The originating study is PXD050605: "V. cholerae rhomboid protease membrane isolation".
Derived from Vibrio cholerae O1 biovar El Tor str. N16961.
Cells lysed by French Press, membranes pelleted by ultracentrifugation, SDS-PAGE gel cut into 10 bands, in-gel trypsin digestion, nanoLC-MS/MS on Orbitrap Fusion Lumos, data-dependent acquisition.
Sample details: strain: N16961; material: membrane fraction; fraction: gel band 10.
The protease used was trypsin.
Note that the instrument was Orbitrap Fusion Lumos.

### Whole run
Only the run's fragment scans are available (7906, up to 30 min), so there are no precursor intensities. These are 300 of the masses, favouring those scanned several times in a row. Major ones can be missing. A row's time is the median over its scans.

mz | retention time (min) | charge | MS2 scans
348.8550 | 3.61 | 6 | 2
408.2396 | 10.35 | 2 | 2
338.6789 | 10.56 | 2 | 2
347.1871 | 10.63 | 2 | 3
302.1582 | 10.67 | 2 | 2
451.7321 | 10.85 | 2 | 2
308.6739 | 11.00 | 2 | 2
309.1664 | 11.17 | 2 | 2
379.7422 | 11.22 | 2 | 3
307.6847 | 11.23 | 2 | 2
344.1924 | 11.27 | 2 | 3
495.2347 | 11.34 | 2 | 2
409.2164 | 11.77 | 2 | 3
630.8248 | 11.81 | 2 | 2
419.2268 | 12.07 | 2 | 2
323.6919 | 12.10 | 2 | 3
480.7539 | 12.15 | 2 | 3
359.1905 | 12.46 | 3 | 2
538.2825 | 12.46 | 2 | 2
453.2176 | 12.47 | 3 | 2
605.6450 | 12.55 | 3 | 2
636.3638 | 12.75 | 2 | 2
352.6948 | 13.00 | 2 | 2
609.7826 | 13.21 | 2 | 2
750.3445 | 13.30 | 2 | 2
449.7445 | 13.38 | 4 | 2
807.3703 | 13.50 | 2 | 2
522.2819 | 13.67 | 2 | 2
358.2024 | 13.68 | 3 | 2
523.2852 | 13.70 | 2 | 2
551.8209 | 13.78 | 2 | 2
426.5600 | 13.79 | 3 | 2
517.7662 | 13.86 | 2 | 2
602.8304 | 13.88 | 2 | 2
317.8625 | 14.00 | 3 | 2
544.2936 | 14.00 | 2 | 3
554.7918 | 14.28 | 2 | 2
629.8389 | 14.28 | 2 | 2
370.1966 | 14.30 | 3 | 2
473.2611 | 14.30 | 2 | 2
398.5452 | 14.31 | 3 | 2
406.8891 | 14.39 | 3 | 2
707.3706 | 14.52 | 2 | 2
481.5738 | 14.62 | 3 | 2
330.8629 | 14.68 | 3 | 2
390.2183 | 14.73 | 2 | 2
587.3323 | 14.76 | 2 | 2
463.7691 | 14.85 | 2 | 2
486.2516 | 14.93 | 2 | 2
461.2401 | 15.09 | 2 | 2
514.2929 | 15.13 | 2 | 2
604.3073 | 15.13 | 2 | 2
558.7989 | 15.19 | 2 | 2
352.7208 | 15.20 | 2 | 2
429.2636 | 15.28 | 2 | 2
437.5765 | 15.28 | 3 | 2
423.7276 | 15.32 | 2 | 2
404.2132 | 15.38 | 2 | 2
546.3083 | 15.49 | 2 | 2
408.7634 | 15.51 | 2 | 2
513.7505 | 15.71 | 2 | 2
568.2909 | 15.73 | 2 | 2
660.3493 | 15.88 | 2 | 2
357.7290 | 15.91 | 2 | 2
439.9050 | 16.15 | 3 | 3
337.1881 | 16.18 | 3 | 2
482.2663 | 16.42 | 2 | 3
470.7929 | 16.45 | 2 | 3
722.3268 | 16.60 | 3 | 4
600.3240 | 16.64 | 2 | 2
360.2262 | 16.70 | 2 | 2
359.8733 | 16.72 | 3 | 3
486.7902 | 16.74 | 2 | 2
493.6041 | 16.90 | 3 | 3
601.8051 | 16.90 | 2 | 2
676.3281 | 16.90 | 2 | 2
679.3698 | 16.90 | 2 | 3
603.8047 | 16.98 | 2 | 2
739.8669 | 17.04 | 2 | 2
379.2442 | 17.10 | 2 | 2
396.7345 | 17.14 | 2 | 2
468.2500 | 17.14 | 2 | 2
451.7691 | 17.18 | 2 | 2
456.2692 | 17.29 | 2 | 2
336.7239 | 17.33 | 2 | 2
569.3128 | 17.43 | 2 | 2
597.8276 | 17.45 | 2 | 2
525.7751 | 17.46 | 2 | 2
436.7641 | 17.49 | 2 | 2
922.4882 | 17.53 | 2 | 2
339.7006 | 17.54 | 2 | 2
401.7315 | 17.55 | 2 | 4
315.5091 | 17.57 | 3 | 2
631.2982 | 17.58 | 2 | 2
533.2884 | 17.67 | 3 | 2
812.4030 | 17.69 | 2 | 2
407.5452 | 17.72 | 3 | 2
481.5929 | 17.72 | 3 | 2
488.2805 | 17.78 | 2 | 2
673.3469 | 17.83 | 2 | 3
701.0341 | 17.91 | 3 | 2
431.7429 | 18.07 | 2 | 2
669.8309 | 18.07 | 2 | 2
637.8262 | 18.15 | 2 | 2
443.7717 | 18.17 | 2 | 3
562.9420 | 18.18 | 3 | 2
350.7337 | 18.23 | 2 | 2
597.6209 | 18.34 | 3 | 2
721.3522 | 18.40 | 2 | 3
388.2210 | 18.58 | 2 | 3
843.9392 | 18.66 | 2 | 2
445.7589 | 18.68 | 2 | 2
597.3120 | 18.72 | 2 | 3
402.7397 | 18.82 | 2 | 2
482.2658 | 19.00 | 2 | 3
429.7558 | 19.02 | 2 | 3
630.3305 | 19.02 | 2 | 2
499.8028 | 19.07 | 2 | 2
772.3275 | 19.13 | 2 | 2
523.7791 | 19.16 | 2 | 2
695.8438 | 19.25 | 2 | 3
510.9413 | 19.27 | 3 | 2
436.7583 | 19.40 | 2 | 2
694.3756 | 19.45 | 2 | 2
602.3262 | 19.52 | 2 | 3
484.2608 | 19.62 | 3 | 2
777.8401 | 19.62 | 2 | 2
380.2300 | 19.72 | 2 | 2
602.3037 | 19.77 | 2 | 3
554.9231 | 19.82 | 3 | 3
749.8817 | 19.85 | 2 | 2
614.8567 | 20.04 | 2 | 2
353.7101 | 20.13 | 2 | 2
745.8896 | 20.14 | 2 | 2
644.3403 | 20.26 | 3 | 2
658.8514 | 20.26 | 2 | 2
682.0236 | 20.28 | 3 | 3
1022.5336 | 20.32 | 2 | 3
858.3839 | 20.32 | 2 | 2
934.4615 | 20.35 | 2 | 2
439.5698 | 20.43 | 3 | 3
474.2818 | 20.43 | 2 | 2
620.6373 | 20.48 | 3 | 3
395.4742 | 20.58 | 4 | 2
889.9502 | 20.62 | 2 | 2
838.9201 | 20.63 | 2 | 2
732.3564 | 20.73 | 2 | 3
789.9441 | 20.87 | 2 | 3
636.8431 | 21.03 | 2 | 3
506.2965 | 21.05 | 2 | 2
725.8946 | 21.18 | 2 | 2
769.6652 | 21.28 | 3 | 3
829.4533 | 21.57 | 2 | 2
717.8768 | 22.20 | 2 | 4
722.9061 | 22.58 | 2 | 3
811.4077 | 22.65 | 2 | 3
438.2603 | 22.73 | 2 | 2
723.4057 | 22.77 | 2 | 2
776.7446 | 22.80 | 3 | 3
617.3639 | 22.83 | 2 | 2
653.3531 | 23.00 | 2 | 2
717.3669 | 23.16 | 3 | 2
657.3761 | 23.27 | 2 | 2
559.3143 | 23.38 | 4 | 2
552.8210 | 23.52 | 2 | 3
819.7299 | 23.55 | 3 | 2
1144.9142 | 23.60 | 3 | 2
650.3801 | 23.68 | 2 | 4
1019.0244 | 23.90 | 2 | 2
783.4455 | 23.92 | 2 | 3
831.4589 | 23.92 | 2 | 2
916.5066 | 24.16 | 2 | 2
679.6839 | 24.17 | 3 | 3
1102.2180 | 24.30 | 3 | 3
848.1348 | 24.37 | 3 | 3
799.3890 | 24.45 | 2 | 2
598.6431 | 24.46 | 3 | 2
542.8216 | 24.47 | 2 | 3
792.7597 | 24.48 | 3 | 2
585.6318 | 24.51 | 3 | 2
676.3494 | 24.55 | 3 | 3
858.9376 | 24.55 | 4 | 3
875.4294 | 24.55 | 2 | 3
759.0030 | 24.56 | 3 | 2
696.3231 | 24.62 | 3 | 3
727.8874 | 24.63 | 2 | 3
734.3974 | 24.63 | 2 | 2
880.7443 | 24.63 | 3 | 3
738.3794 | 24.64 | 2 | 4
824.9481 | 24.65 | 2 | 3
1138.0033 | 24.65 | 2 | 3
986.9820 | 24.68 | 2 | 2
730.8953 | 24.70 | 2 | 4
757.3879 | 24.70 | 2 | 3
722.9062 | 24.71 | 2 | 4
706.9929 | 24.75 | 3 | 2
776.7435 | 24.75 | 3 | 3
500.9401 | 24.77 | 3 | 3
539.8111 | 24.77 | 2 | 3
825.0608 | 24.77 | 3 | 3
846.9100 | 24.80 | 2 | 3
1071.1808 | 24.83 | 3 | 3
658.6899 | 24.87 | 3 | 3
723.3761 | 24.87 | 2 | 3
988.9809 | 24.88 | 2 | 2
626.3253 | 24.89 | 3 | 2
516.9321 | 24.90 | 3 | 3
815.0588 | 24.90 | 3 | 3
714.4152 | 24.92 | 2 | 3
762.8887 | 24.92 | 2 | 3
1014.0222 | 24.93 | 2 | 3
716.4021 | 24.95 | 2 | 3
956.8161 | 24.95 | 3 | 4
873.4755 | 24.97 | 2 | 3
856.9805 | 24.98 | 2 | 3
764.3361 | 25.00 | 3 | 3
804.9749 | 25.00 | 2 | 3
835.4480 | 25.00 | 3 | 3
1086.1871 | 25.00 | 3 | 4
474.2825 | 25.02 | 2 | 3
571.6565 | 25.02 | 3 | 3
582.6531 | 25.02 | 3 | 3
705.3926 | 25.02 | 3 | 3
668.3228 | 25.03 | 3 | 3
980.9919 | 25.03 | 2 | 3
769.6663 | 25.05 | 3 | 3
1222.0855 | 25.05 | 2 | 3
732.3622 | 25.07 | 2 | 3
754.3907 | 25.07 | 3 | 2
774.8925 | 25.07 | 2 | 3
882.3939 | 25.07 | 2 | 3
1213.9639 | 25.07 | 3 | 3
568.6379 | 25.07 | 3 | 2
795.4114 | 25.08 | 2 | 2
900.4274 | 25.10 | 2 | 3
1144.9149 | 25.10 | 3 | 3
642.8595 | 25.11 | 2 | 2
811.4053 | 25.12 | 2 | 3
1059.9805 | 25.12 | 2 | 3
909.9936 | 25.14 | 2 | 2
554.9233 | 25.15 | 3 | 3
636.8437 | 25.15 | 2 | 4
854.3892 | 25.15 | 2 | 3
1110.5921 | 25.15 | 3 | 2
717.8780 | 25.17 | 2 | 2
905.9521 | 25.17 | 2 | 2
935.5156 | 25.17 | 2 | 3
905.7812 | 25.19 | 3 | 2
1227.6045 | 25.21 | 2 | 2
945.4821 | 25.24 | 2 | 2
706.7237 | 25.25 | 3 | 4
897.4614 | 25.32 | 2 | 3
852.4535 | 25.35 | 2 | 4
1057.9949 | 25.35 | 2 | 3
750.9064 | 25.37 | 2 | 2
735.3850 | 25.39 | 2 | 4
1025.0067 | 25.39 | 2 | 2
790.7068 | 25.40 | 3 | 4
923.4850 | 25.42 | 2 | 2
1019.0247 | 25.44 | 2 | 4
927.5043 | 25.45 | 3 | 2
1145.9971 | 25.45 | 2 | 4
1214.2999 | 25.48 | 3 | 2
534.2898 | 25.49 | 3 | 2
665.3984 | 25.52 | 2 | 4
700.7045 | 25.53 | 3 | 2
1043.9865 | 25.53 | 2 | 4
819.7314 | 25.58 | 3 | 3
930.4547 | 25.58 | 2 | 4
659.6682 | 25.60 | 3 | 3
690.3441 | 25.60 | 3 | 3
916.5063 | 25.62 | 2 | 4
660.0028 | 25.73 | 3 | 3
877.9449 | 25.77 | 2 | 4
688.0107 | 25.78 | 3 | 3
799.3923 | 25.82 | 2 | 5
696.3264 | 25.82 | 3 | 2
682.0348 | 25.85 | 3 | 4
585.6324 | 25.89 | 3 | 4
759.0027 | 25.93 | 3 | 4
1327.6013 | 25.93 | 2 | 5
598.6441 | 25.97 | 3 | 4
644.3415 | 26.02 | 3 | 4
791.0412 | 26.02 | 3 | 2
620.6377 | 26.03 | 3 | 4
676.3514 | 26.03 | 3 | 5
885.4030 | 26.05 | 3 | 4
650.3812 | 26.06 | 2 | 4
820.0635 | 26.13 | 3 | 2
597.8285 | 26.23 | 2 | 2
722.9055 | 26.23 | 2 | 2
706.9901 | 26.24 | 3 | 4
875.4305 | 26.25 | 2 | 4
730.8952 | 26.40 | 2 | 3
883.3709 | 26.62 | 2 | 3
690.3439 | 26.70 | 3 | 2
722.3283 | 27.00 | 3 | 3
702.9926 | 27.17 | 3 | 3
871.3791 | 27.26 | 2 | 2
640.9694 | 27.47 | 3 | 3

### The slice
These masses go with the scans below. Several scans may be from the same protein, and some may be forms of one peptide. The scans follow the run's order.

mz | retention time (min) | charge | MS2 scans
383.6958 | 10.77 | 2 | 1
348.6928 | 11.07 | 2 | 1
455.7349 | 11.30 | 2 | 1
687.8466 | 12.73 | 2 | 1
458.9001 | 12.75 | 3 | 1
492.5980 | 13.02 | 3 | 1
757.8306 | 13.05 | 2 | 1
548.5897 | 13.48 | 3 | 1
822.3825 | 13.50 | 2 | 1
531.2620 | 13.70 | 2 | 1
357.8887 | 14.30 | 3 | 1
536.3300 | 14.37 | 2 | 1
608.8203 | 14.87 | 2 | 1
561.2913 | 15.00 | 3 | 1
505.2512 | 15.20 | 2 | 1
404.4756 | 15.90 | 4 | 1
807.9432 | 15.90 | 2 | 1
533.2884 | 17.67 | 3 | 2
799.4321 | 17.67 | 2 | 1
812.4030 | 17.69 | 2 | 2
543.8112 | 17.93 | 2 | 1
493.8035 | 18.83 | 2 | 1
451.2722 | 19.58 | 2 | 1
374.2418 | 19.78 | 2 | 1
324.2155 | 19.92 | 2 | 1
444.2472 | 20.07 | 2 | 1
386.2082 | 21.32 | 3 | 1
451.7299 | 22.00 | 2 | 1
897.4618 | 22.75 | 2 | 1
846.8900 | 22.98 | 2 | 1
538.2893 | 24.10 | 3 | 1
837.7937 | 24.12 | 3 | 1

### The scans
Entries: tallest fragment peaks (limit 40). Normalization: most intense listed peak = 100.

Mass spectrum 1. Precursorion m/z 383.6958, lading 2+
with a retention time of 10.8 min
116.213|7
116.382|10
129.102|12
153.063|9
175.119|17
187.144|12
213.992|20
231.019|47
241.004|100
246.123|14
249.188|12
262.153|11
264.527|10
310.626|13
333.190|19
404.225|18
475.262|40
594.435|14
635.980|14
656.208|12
Interpreted peaks: 175.119: y1; 262.153: y2; 333.190: y3; 404.225: y4; 475.262: y5
Hits:
  QYAAASR	99%
From: Chemotaxis protein CheA (VC_2063, Q9KQD7)

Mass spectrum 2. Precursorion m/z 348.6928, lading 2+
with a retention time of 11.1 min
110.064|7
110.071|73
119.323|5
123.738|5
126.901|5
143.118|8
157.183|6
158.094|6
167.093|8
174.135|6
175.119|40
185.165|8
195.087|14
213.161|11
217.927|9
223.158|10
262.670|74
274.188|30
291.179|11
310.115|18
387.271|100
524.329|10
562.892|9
Interpreted peaks: -
Hits: unidentified

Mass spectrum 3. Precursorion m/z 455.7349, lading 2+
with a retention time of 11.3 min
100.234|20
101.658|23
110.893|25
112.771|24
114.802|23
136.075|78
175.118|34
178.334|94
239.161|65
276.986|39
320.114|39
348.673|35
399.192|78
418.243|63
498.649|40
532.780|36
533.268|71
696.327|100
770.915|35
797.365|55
Interpreted peaks: 175.118: y1; 418.243: y3; 533.268: y4; 696.327: y5; 348.673: y5²⁺; 797.365: y6; 399.192: y6²⁺; 136.075: immonium Y
Hits:
  LTYDKDR	99%
From: UPF0434 protein VC_1876 (VC_1876, Q9KQX1)

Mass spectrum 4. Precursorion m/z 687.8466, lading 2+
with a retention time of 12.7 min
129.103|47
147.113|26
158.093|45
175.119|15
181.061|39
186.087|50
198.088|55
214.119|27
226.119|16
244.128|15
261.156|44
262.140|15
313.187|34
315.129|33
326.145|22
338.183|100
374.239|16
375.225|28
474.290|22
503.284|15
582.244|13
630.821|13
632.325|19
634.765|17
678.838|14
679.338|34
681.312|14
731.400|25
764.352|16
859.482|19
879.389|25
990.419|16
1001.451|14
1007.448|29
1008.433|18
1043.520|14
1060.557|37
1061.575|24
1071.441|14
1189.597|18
Interpreted peaks: 147.113: y1; 261.156: y2; 374.239: y3; 503.284: y4; 632.325: y5; 731.400: y6; 859.482: y7; 1060.557: y9; 1189.597: y10; 630.821: y11²⁺; 186.087: b2; 315.129: b3; 1001.451: b9; 129.103: y1-H2O; 244.128: y2-NH3; 158.093: a2; 678.838: p-H2O²⁺; 679.338: p-NH3²⁺
Hits:
  NAESNKVEELNK	99%
From: C4-dicarboxylate-binding periplasmic protein DctP (dctP, Q9KQR9)

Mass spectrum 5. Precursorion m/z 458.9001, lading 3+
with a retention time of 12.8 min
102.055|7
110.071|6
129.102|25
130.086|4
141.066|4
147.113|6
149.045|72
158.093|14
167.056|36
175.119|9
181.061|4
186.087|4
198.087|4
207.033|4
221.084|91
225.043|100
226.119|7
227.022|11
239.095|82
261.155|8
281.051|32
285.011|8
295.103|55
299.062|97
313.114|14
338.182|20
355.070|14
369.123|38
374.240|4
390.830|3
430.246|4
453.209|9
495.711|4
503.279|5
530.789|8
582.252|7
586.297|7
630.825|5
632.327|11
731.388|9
The same neutral mass as scan 4, in a different charge state and at about the same time. The peaks in common include that scan's b2, y1, y2, y3, y4, y5, y6 and y11²⁺.
Interpreted peaks: 147.113: y1; 261.155: y2; 374.240: y3; 503.279: y4; 632.327: y5; 731.388: y6; 430.246: y7²⁺; 530.789: y9²⁺; 630.825: y11²⁺; 186.087: b2; 129.102: y1-H2O; 130.086: y1-NH3; 586.297: y10-H2O²⁺; 158.093: a2; 102.055: immonium E
Hits:
  NAESNKVEELNK	90%
From: C4-dicarboxylate-binding periplasmic protein DctP (dctP, Q9KQR9)

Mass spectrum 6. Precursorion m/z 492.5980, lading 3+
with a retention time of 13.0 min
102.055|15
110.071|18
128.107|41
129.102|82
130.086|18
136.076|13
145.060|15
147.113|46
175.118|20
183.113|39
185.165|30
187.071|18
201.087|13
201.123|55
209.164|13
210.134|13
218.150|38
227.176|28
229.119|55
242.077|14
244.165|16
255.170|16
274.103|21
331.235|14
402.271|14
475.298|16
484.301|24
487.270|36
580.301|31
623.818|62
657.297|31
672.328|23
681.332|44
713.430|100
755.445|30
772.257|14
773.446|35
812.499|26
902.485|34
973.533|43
Interpreted peaks: 147.113: y1; 218.150: y2; 672.328: b6; 129.102: y1-H2O; 130.086: y1-NH3; 201.123: y2-NH3; 102.055: a1
Hits:
  EIRESGLTIEEAK as its M+1 isotope	75%
Another precursor seems to contribute: LDSGEAEDQKALAK [z=3] - 229.119: b2; 331.235: y3; 402.271: y4; 773.446: y7; 973.533: y9

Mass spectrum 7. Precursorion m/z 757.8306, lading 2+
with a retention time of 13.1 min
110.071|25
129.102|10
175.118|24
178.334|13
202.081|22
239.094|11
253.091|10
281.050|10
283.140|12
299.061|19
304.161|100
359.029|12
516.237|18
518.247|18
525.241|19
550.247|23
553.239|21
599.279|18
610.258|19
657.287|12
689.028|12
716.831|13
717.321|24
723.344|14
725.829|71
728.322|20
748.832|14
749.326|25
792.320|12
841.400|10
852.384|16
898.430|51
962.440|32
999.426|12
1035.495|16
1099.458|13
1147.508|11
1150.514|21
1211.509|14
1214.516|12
Interpreted peaks: 175.118: y1; 304.161: y2; 516.237: y4; 792.320: y6; 962.440: y8; 550.247: y9²⁺; 1214.516: y10; 657.287: y11²⁺; 202.081: b2; 553.239: b5; 610.258: b6; 723.344: b7; 852.384: b8; 999.426: b9; 1211.509: b11; 599.279: y5-CH4SO; 728.322: y6-CH4SO; 898.430: y8-CH4SO; 518.247: y9-CH4SO²⁺; 1150.514: y10-CH4SO; 283.140: b3-H2O; 1147.508: b11-CH4SO; 525.241: a5; 725.829: p-CH4SO²⁺; 748.832: p-H2O²⁺; 749.326: p-NH3²⁺; 253.091: int(DH); 110.071: immonium H
Hits:
  NSVDHGIEM[Oxidation]PDER	99%
From: Chemotaxis protein CheA (VC_2063, Q9KQD7)

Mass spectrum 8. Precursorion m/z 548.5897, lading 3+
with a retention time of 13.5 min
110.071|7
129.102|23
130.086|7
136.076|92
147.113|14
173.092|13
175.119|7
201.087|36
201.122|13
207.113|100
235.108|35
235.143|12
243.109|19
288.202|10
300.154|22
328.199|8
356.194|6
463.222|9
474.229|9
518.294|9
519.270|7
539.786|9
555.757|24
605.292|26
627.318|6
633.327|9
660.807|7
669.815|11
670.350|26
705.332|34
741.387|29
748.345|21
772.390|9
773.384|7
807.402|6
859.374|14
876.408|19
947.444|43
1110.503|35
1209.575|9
Interpreted peaks: 147.113: y1; 518.294: y4; 633.327: y5; 748.345: y6; 876.408: y7; 947.444: y8; 474.229: y8²⁺; 1110.503: y9; 555.757: y9²⁺; 1209.575: y10; 605.292: y10²⁺; 669.815: y11²⁺; 705.332: y12²⁺; 235.108: b2; 129.102: y1-H2O; 130.086: y1-NH3; 859.374: y7-NH3; 660.807: y11-H2O²⁺; 207.113: a2; 173.092: int(AE-CO); 201.087: int(AE); 300.154: int(AEV); 463.222: int(YAEV); 136.076: immonium Y
Hits:
  AYAEVYAQDDNKEK	99%
From: Catalase-peroxidase (katG, Q9KRS6)
Another precursor seems to contribute: AGNLAGLESHK [z=2] - 243.109: b3; 356.194: b4; 670.350: y6; 741.387: y7

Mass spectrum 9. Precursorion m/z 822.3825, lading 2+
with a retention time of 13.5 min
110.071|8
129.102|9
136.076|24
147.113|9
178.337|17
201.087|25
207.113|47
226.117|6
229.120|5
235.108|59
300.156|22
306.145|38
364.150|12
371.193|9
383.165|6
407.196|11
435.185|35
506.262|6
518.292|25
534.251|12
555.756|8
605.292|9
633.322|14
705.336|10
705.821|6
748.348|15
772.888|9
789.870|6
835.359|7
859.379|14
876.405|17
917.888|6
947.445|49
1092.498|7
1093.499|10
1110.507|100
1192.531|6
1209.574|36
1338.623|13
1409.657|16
The same neutral mass as scan 8, at another charge and at about the same time. Shared peaks include scan 8's y6, y7, y8, y9, y9²⁺, y10, y10²⁺ and y12²⁺.
Interpreted peaks: 147.113: y1; 518.292: y4; 633.322: y5; 748.348: y6; 876.405: y7; 947.445: y8; 1110.507: y9; 555.756: y9²⁺; 1209.574: y10; 605.292: y10²⁺; 1338.623: y11; 1409.657: y12; 705.336: y12²⁺; 235.108: b2; 306.145: b3; 435.185: b4; 534.251: b5; 129.102: y1-H2O; 859.379: y7-NH3; 1092.498: y9-H2O; 207.113: a2; 407.196: a4; 506.262: a5; 201.087: int(AE); 229.120: int(EV); 300.156: int(AEV); 364.150: int(YAE); 136.076: immonium Y; 1093.499: y9-H2O M+1
Hits:
  AYAEVYAQDDNKEK	99%
From: Catalase-peroxidase (katG, Q9KRS6)

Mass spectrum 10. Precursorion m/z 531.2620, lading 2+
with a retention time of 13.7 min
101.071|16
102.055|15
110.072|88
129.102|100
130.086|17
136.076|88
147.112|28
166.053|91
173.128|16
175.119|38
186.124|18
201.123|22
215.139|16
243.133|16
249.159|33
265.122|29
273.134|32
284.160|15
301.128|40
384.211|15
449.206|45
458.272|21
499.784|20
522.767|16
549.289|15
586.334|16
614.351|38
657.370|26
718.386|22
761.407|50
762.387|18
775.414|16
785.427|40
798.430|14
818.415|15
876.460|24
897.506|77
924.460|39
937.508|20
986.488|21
Interpreted peaks: 175.119: y1; 761.407: y6; 924.460: y7; 301.128: b2; 265.122: b4²⁺; 273.134: a2; 101.071: immonium Q; 102.055: immonium E; 110.072: immonium H; 136.076: immonium Y
Hits:
  HYVEMVQR	95%
From: Isocitrate lyase (VC_0736, Q9KTZ4)

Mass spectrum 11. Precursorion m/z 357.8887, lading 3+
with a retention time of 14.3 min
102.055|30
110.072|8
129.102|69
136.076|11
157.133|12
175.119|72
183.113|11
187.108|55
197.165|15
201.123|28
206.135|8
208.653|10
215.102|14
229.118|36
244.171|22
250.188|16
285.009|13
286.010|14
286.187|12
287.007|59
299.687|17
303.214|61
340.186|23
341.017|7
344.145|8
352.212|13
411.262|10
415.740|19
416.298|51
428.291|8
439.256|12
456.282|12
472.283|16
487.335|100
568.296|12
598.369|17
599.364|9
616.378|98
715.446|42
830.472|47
Interpreted peaks: 175.119: y1; 303.214: y2; 416.298: y3; 208.653: y3²⁺; 487.335: y4; 244.171: y4²⁺; 616.378: y5; 715.446: y6; 830.472: y7; 415.740: y7²⁺; 472.283: y8²⁺; 456.282: b4; 286.187: y2-NH3; 598.369: y5-H2O; 299.687: y5-H2O²⁺; 340.186: b3-NH3; 439.256: b4-NH3; 568.296: b5-NH3; 352.212: p-NH3³⁺; 187.108: int(DV-CO); 201.123: int(LD-CO); 215.102: int(DV); 229.118: int(LD); 344.145: int(DVE); 102.055: immonium E
Hits:
  KLDVEALKR	99%
From: Catalase-peroxidase (katG, Q9KRS6)

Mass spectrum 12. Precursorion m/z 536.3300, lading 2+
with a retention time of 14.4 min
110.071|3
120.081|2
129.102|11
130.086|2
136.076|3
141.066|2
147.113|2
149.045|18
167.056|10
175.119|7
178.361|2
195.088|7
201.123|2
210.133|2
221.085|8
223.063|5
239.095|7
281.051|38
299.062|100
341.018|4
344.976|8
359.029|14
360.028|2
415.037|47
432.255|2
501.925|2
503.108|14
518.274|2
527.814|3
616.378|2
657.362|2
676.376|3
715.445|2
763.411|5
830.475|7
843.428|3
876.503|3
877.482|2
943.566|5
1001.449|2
The same neutral mass as scan 11, in a different charge state and at about the same time. Recurring here: scan 11's y1, y5, y6 and y7.
Interpreted peaks: 175.119: y1; 616.378: y5; 715.445: y6; 830.475: y7; 943.566: y8; 527.814: p-NH3²⁺
Hits:
  KLDVEALKR	90%
From: Catalase-peroxidase (katG, Q9KRS6)

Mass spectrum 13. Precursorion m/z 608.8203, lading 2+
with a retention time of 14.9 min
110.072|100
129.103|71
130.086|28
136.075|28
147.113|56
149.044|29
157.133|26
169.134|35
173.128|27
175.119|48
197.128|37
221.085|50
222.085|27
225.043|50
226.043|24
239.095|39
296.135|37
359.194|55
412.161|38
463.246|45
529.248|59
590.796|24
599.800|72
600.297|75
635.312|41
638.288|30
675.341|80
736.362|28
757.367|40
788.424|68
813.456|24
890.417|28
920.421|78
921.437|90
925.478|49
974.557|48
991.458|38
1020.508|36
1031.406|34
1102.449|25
Interpreted peaks: 175.119: y1; 635.312: y5; 736.362: y6; 921.437: y8; 1020.508: y9; 197.128: b2; 169.134: a2; 136.075: immonium Y
Hits:
  VPVNATPEYAR	99%
From: Deoxyribose-phosphate aldolase (deoC, Q9KPL7)

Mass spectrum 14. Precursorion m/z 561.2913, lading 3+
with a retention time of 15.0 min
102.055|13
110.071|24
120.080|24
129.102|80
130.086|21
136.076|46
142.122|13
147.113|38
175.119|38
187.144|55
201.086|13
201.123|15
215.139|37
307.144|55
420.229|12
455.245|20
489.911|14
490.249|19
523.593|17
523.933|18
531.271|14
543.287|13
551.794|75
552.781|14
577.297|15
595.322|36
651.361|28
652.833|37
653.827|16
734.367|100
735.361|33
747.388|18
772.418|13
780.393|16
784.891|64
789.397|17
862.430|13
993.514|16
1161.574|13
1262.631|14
Interpreted peaks: 147.113: y1; 307.144: y2; 420.229: y3; 531.271: y8²⁺; 595.322: y9²⁺; 652.833: y10²⁺; 734.367: y11²⁺; 489.911: y11³⁺; 784.891: y12²⁺; 523.593: y12³⁺; 215.139: b2; 1262.631: b10; 129.102: y1-H2O; 130.086: y1-NH3; 187.144: a2; 102.055: immonium E; 136.076: immonium Y; 490.249: y11³⁺ M+1
Hits:
  LTYDKDRQELIC[Carbamidomethyl]K	99%
From: UPF0434 protein VC_1876 (VC_1876, Q9KQX1)

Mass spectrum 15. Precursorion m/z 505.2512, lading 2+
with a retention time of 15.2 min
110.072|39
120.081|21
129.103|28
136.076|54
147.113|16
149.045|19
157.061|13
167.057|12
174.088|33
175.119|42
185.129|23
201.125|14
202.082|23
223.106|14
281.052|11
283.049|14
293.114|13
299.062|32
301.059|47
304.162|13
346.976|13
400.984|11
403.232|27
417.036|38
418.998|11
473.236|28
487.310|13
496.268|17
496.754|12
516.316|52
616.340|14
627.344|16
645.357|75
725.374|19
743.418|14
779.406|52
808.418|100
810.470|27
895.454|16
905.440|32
Interpreted peaks: 175.119: y1; 304.162: y2; 403.232: y3; 516.316: y4; 645.357: y5; 808.418: y6; 895.454: y7; 202.082: b2; 627.344: y5-H2O; 174.088: a2; 293.114: int(YE); 136.076: immonium Y
Hits:
  NSYEIVER	99%
From: Catalase-peroxidase (katG, Q9KRS6)

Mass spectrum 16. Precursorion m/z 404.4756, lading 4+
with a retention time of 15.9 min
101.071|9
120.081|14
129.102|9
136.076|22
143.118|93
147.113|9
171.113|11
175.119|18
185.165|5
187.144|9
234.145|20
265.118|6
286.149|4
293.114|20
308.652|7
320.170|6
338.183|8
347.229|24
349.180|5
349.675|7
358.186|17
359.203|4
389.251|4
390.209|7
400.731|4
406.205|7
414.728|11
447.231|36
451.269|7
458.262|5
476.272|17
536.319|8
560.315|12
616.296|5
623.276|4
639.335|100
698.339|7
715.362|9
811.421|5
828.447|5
Interpreted peaks: 175.119: y1; 390.209: y3; 447.231: y4; 560.315: y5; 616.296: b6; 308.652: b6²⁺; 715.362: b7; 358.186: b7²⁺; 828.447: b8; 414.728: b8²⁺; 286.149: y2-NH3; 698.339: b7-NH3; 349.180: b7-H2O²⁺; 349.675: b7-NH3²⁺; 811.421: b8-NH3; 101.071: a1
Hits:
  QGHGHVVIVQIGSQR	99%
From: Chemotaxis protein CheA (VC_2063, Q9KQD7)

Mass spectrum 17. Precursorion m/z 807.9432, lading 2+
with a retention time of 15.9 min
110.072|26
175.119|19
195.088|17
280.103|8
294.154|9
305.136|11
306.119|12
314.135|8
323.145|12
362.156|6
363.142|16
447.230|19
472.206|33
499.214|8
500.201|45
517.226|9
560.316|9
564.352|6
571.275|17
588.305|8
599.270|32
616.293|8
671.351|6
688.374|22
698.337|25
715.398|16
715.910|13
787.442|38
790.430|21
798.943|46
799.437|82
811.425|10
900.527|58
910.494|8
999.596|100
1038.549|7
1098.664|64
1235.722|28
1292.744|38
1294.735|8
The same neutral mass as scan 16, at another charge and at about the same time. The peaks in common include that scan's b6, y1, y4 and y5.
Interpreted peaks: 175.119: y1; 447.230: y4; 560.316: y5; 688.374: y6; 787.442: y7; 900.527: y8; 999.596: y9; 1098.664: y10; 1235.722: y11; 1292.744: y12; 715.398: y13²⁺; 323.145: b3; 517.226: b5; 616.293: b6; 671.351: y6-NH3; 305.136: b3-H2O; 306.119: b3-NH3; 362.156: b4-H2O; 363.142: b4-NH3; 499.214: b5-H2O; 500.201: b5-NH3; 599.270: b6-NH3; 698.337: b7-NH3; 811.425: b8-NH3; 910.494: b9-NH3; 1038.549: b10-NH3; 588.305: a6; 798.943: p-H2O²⁺; 799.437: p-NH3²⁺; 195.088: int(GH); 294.154: int(GHV); 110.072: immonium H
Hits:
  QGHGHVVIVQIGSQR	99%
From: Chemotaxis protein CheA (VC_2063, Q9KQD7)

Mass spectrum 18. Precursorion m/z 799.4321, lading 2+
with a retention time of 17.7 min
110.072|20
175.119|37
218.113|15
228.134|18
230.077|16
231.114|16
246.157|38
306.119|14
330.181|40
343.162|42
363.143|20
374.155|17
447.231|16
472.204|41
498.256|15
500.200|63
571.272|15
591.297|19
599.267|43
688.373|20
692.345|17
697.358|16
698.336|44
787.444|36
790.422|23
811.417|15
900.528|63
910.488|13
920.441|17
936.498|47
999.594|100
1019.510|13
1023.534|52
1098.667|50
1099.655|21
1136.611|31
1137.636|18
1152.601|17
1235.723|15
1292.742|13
Relative to scan 17, this peptide measures about 17.02 Da lighter. Recurring here: scan 17's y4, y6, y7, y8, y9, y10, y11 and y12. Moved by the same mass: scan 17's b3 to 306.119, b5 to 500.200, b6 to 599.267.
Interpreted peaks: 175.119: y1; 447.231: y4; 688.373: y6; 787.444: y7; 900.528: y8; 999.594: y9; 1098.667: y10; 1235.723: y11; 1292.742: y12; 306.119: b3; 363.143: b4; 500.200: b5; 599.267: b6; 698.336: b7; 811.417: b8; 910.488: b9; 472.204: a5; 571.272: a6; 790.422: p-H2O²⁺; 228.134: int(VQ); 110.072: immonium H
Hits:
  [Gln->pyro-Glu]-QGHGHVVIVQIGSQR	99%
From: Chemotaxis protein CheA (VC_2063, Q9KQD7)

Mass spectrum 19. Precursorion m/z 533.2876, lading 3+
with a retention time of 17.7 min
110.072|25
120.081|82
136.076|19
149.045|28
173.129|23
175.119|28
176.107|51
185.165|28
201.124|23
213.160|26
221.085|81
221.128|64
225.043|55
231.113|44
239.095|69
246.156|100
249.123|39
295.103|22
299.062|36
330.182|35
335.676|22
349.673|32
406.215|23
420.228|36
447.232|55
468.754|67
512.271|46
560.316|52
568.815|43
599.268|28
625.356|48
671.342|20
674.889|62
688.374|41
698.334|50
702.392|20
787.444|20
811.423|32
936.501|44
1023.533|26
The same neutral mass as scan 18, at another charge and at about the same time. The peaks in common include scan 18's b6, b7, b8, y1, y4, y6 and y7.
Interpreted peaks: 175.119: y1; 447.232: y4; 560.316: y5; 688.374: y6; 787.444: y7; 599.268: b6; 698.334: b7; 349.673: b7²⁺; 811.423: b8; 406.215: b8²⁺; 671.342: y6-NH3; 110.072: immonium H
Hits:
  [Gln->pyro-Glu]-QGHGHVVIVQIGSQR	99%
From: Chemotaxis protein CheA (VC_2063, Q9KQD7)

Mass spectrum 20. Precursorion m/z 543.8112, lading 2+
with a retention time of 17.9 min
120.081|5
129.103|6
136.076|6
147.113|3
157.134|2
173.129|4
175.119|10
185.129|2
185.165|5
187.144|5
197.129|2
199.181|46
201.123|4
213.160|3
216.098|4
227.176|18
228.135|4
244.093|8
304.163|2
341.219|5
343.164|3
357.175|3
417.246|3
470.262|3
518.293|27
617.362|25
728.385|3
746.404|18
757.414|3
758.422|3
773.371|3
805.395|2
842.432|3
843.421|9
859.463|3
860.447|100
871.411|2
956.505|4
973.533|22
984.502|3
Interpreted peaks: 175.119: y1; 304.163: y2; 417.246: y3; 518.293: y4; 617.362: y5; 746.404: y6; 860.447: y7; 973.533: y8; 227.176: b2; 341.219: b3; 470.262: b4; 842.432: y7-H2O; 843.421: y7-NH3; 956.505: y8-NH3; 199.181: a2; 173.129: int(VT-CO); 201.123: int(VT); 216.098: int(NE-CO); 228.135: int(LN); 244.093: int(NE); 343.164: int(NEV); 357.175: int(LNE)
Hits:
  ILNEVTIER	99%
From: C4-dicarboxylate-binding periplasmic protein DctP (dctP, Q9KQR9)

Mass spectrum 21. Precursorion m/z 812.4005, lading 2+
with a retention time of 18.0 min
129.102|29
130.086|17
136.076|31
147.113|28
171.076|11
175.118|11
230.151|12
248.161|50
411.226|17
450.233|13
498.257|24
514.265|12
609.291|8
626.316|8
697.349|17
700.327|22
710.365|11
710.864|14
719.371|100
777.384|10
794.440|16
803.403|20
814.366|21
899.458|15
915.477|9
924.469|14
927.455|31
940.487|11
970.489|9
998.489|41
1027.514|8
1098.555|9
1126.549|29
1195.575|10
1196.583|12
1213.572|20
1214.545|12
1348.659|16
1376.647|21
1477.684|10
Interpreted peaks: -
Hits: unidentified

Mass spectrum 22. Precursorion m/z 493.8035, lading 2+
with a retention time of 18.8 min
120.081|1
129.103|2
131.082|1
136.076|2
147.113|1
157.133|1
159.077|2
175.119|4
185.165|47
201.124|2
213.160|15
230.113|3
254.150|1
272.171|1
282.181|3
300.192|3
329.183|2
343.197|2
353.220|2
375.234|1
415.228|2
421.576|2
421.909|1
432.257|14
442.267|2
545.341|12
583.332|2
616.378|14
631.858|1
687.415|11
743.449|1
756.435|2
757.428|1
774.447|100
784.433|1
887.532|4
Interpreted peaks: 175.119: y1; 375.234: y3; 432.257: y4; 545.341: y5; 616.378: y6; 687.415: y7; 774.447: y8; 887.532: y9; 213.160: b2; 300.192: b3; 442.267: b5; 415.228: y4-NH3; 756.435: y8-H2O; 757.428: y8-NH3; 282.181: b3-H2O; 353.220: b4-H2O; 185.165: a2; 131.082: int(SA-CO); 159.077: int(SA); 201.124: int(IS); 230.113: int(SAA); 329.183: int(AIGS); 343.197: int(ISAA)
Hits:
  VISAAIGSLR	99%
From: Methyl-accepting chemotaxis protein (VC_1868, Q9KQX9)

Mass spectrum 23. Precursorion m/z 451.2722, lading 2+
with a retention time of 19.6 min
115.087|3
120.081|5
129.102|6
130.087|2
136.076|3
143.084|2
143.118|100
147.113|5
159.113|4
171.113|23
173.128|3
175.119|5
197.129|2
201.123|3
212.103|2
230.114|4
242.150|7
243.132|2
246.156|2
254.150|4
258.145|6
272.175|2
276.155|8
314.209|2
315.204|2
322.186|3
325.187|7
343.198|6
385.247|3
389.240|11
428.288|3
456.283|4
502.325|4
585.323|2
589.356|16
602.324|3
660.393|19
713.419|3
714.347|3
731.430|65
Interpreted peaks: 147.113: y1; 276.155: y2; 389.240: y3; 502.325: y4; 589.356: y5; 660.393: y6; 731.430: y7; 171.113: b2; 242.150: b3; 129.102: y1-H2O; 130.087: y1-NH3; 258.145: y2-H2O; 322.186: y6-NH3²⁺; 713.419: y7-H2O; 143.118: a2; 173.128: int(SL-CO); 201.123: int(SL); 212.103: int(AAS-H2O); 230.114: int(AAS); 243.132: int(LE); 314.209: int(SLL); 343.198: int(IAAS); 385.247: int(ASLL)
Hits:
  GIAASLLEK	99%
From: C4-dicarboxylate-binding periplasmic protein DctP (dctP, Q9KQR9)

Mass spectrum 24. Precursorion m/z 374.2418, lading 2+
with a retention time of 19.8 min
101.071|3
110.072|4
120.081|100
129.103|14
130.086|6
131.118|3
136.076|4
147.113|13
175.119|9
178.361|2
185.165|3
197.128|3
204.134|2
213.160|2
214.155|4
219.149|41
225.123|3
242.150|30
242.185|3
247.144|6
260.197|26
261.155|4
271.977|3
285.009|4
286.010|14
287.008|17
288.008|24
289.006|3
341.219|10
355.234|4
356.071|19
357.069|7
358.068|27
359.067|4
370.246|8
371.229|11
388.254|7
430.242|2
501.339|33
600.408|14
Interpreted peaks: -
Hits: no peptide assigned

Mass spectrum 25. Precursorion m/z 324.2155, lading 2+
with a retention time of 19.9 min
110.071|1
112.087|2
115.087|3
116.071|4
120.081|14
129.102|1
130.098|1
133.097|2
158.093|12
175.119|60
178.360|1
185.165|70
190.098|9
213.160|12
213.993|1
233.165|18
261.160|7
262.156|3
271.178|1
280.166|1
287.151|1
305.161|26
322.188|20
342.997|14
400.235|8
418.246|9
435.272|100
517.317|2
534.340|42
Interpreted peaks: -
Hits: unknown

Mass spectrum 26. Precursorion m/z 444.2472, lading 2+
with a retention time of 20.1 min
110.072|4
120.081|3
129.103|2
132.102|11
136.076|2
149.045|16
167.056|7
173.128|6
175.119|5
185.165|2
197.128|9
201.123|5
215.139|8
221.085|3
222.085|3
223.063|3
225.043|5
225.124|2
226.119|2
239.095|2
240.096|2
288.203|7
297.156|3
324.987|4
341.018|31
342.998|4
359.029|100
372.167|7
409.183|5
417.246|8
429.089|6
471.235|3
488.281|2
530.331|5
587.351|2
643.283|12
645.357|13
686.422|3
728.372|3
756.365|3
Interpreted peaks: 175.119: y1; 288.203: y2; 417.246: y3; 530.331: y4; 645.357: y5; 225.124: b2-H2O; 215.139: a2
Hits:
  EIDLELR	90%
From: Chemotaxis protein CheA (VC_2063, Q9KQD7)

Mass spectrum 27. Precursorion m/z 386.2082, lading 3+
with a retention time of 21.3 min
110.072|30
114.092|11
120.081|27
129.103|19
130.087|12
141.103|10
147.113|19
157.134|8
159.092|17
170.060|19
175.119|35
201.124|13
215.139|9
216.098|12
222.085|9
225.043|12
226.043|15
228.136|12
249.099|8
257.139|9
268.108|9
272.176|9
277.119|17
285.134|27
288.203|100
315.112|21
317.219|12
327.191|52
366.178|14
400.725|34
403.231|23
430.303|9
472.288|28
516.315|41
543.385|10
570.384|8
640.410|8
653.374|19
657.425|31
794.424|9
Interpreted peaks: 175.119: y1; 288.203: y2; 403.231: y3; 516.315: y4; 653.374: y5; 327.191: y5²⁺; 400.725: y6²⁺; 216.098: a2; 257.139: int(FH-CO); 285.134: int(FH); 366.178: int(HLD); 110.072: immonium H; 120.081: immonium F
Hits:
  NEIFHLDLR	98%
From: Chemotaxis protein CheA (VC_2063, Q9KQD7)

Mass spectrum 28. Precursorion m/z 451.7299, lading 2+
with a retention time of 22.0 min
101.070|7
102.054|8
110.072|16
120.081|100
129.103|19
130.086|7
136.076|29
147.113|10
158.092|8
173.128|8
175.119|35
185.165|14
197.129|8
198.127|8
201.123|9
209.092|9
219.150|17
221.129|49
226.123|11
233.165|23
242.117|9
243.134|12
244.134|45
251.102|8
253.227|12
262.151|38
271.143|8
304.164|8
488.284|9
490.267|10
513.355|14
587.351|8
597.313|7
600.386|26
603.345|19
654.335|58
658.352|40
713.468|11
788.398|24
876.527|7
Interpreted peaks: 175.119: y1; 597.313: y5; 654.335: y6; 158.092: y1-NH3; 221.129: a2; 120.081: immonium F
Hits:
  TFGFAFGR	90%
From: Catalase-peroxidase (katG, Q9KRS6)

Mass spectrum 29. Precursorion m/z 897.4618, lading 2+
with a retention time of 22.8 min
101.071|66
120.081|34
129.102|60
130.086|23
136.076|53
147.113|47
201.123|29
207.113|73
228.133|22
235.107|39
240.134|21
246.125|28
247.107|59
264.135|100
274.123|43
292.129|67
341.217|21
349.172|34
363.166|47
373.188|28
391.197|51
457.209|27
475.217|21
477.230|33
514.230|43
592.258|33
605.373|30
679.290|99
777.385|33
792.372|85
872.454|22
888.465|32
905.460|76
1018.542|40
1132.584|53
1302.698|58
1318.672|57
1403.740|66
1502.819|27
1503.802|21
Interpreted peaks: 147.113: y1; 349.172: y3; 477.230: y4; 592.258: y5; 679.290: y6; 792.372: y7; 905.460: y8; 1018.542: y9; 1132.584: y10; 1302.698: y12; 1403.740: y13; 1502.819: y14; 292.129: b2; 391.197: b3; 129.102: y1-H2O; 130.086: y1-NH3; 373.188: b3-H2O; 475.217: b4-NH3; 872.454: b8-NH3; 101.071: a1; 264.135: a2; 888.465: p-H2O²⁺; 201.123: int(VT); 228.133: int(LN); 341.217: int(LNL); 136.076: immonium Y
Hits:
  QYVTGLNLLLSDQSDK	90%
From: Lipopolysaccharide assembly protein B (lapB, Q9KQT6)

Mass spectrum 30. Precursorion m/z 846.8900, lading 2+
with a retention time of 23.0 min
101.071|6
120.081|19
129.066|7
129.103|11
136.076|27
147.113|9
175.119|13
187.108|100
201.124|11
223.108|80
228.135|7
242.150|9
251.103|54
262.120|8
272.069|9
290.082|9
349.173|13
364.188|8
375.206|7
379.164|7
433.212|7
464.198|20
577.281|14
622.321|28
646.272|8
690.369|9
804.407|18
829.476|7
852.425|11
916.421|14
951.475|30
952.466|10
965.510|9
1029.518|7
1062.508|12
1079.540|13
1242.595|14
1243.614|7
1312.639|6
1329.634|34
Interpreted peaks: 147.113: y1; 622.321: y6; 916.421: y8; 1029.518: y9; 290.082: b2; 129.103: y1-H2O; 852.425: y8-CH4SO; 965.510: y9-CH4SO; 272.069: b2-H2O; 646.272: b5-H2O; 120.081: immonium F
Hits:
  EC[Carbamidomethyl]FNLIFM[Oxidation]PGFSSK	90%
From: Chemotaxis protein CheA (VC_2063, Q9KQD7)

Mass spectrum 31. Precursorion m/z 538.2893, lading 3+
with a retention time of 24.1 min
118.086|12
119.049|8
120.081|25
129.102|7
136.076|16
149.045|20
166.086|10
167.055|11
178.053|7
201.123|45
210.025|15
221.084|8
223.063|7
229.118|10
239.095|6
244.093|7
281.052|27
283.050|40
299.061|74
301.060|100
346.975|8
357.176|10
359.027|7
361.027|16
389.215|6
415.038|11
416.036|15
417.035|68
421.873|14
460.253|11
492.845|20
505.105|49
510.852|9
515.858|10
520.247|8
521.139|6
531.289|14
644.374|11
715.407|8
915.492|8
Interpreted peaks: 389.215: y3; 460.253: y4; 531.289: y5; 644.374: y6; 715.407: y7; 915.492: y9; 229.118: b2; 357.176: b4; 129.102: y1-H2O; 201.123: a2
Hits:
  DIGADLIEAALAANQK	99%
From: C4-dicarboxylate-binding periplasmic protein DctP (dctP, Q9KQR9)

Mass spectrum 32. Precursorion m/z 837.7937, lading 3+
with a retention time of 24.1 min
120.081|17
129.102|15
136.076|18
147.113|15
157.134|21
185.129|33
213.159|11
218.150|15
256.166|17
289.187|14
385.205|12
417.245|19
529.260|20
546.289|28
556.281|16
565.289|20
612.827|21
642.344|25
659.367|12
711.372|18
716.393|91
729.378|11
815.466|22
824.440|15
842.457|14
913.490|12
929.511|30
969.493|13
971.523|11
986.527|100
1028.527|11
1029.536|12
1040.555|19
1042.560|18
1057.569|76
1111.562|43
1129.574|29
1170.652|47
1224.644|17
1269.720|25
Interpreted peaks: 147.113: y1; 218.150: y2; 289.187: y3; 417.245: y4; 546.289: y5; 659.367: y6; 716.393: y7; 815.466: y8; 929.511: y9; 986.527: y10; 1057.569: y11; 1170.652: y12; 1269.720: y13; 185.129: b2; 256.166: b3; 385.205: b4; 529.260: b6; 642.344: b7; 729.378: b8; 842.457: b9; 913.490: b10; 1028.527: b11; 1129.574: b12; 129.102: y1-H2O; 969.493: y10-NH3; 711.372: b8-H2O; 1111.562: b12-H2O; 1224.644: b13-H2O; 157.134: a2; 213.159: int(IV); 1029.536: b11 M+1
Hits:
  IAAESGISIADTIVLAGNVGIEQAAK	99%
From: Catalase-peroxidase (katG, Q9KRS6)

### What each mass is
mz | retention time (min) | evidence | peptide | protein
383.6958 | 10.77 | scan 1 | QYAAASR | Chemotaxis protein CheA (Q9KQD7)
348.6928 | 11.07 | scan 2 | unassigned | -
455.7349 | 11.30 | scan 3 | LTYDKDR | VC_1876
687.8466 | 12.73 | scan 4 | NAESNKVEELNK | dctP
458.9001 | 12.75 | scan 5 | NAESNKVEELNK | dctP
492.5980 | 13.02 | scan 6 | EIRESGLTIEEAK as its M+1 isotope (uncertain) | -
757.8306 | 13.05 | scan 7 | NSVDHGIEM[Oxidation]PDER | Chemotaxis protein CheA (Q9KQD7)
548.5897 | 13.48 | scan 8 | AYAEVYAQDDNKEK | katG
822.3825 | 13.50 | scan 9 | AYAEVYAQDDNKEK | katG
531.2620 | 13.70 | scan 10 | HYVEMVQR | Isocitrate lyase (Q9KTZ4)
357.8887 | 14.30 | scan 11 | KLDVEALKR | katG
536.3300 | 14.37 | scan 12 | KLDVEALKR | katG
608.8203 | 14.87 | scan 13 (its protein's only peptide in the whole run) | VPVNATPEYAR | deoC (rests on one peptide)
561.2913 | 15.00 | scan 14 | LTYDKDRQELIC[Carbamidomethyl]K | VC_1876
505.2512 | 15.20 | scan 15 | NSYEIVER | katG
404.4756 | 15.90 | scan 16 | QGHGHVVIVQIGSQR | Chemotaxis protein CheA (Q9KQD7)
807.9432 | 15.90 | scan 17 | QGHGHVVIVQIGSQR | Chemotaxis protein CheA (Q9KQD7)
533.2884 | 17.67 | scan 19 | [Gln->pyro-Glu]-QGHGHVVIVQIGSQR | Chemotaxis protein CheA (Q9KQD7)
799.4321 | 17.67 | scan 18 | [Gln->pyro-Glu]-QGHGHVVIVQIGSQR | Chemotaxis protein CheA (Q9KQD7)
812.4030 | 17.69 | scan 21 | unassigned | -
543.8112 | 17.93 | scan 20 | ILNEVTIER | dctP
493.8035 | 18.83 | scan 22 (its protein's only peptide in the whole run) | VISAAIGSLR | Methyl-accepting chemotaxis protein (Q9KQX9) (rests on one peptide)
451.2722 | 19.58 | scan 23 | GIAASLLEK | dctP
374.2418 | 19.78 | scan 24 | unassigned | -
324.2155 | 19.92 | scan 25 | unassigned | -
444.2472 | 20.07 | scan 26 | EIDLELR | Chemotaxis protein CheA (Q9KQD7)
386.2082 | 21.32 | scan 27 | NEIFHLDLR | Chemotaxis protein CheA (Q9KQD7)
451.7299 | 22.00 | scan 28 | TFGFAFGR | katG
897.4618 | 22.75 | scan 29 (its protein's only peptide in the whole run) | QYVTGLNLLLSDQSDK | lapB (rests on one peptide)
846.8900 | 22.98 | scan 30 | EC[Carbamidomethyl]FNLIFM[Oxidation]PGFSSK | Chemotaxis protein CheA (Q9KQD7)
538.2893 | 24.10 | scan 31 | DIGADLIEAALAANQK | dctP
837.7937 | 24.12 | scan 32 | IAAESGISIADTIVLAGNVGIEQAAK | katG

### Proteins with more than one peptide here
- Scans 1, 7, 16, 17, 18, 19, 26, 27 and 30: 6 peptides of Chemotaxis protein CheA (VC_2063, Q9KQD7). These scans cover residues 481-487, 511-523, 583-596, 666-674, 712-726 and 778-784 of its 785 residues.
- Scans 3 and 14: 2 peptides of UPF0434 protein VC_1876 (VC_1876, Q9KQX1). These scans cover residues 18-30 of its 59 residues.
- Scans 4, 5, 20, 23 and 31: 4 peptides of C4-dicarboxylate-binding periplasmic protein DctP (dctP, Q9KQR9). These scans cover residues 45-53, 262-282 and 317-332 of its 332 residues.
- Scans 8, 9, 11, 12, 15, 28 and 32: 5 peptides of Catalase-peroxidase (katG, Q9KRS6). These scans cover residues 61-69, 171-178, 517-542, 659-666 and 690-703 of its 724 residues.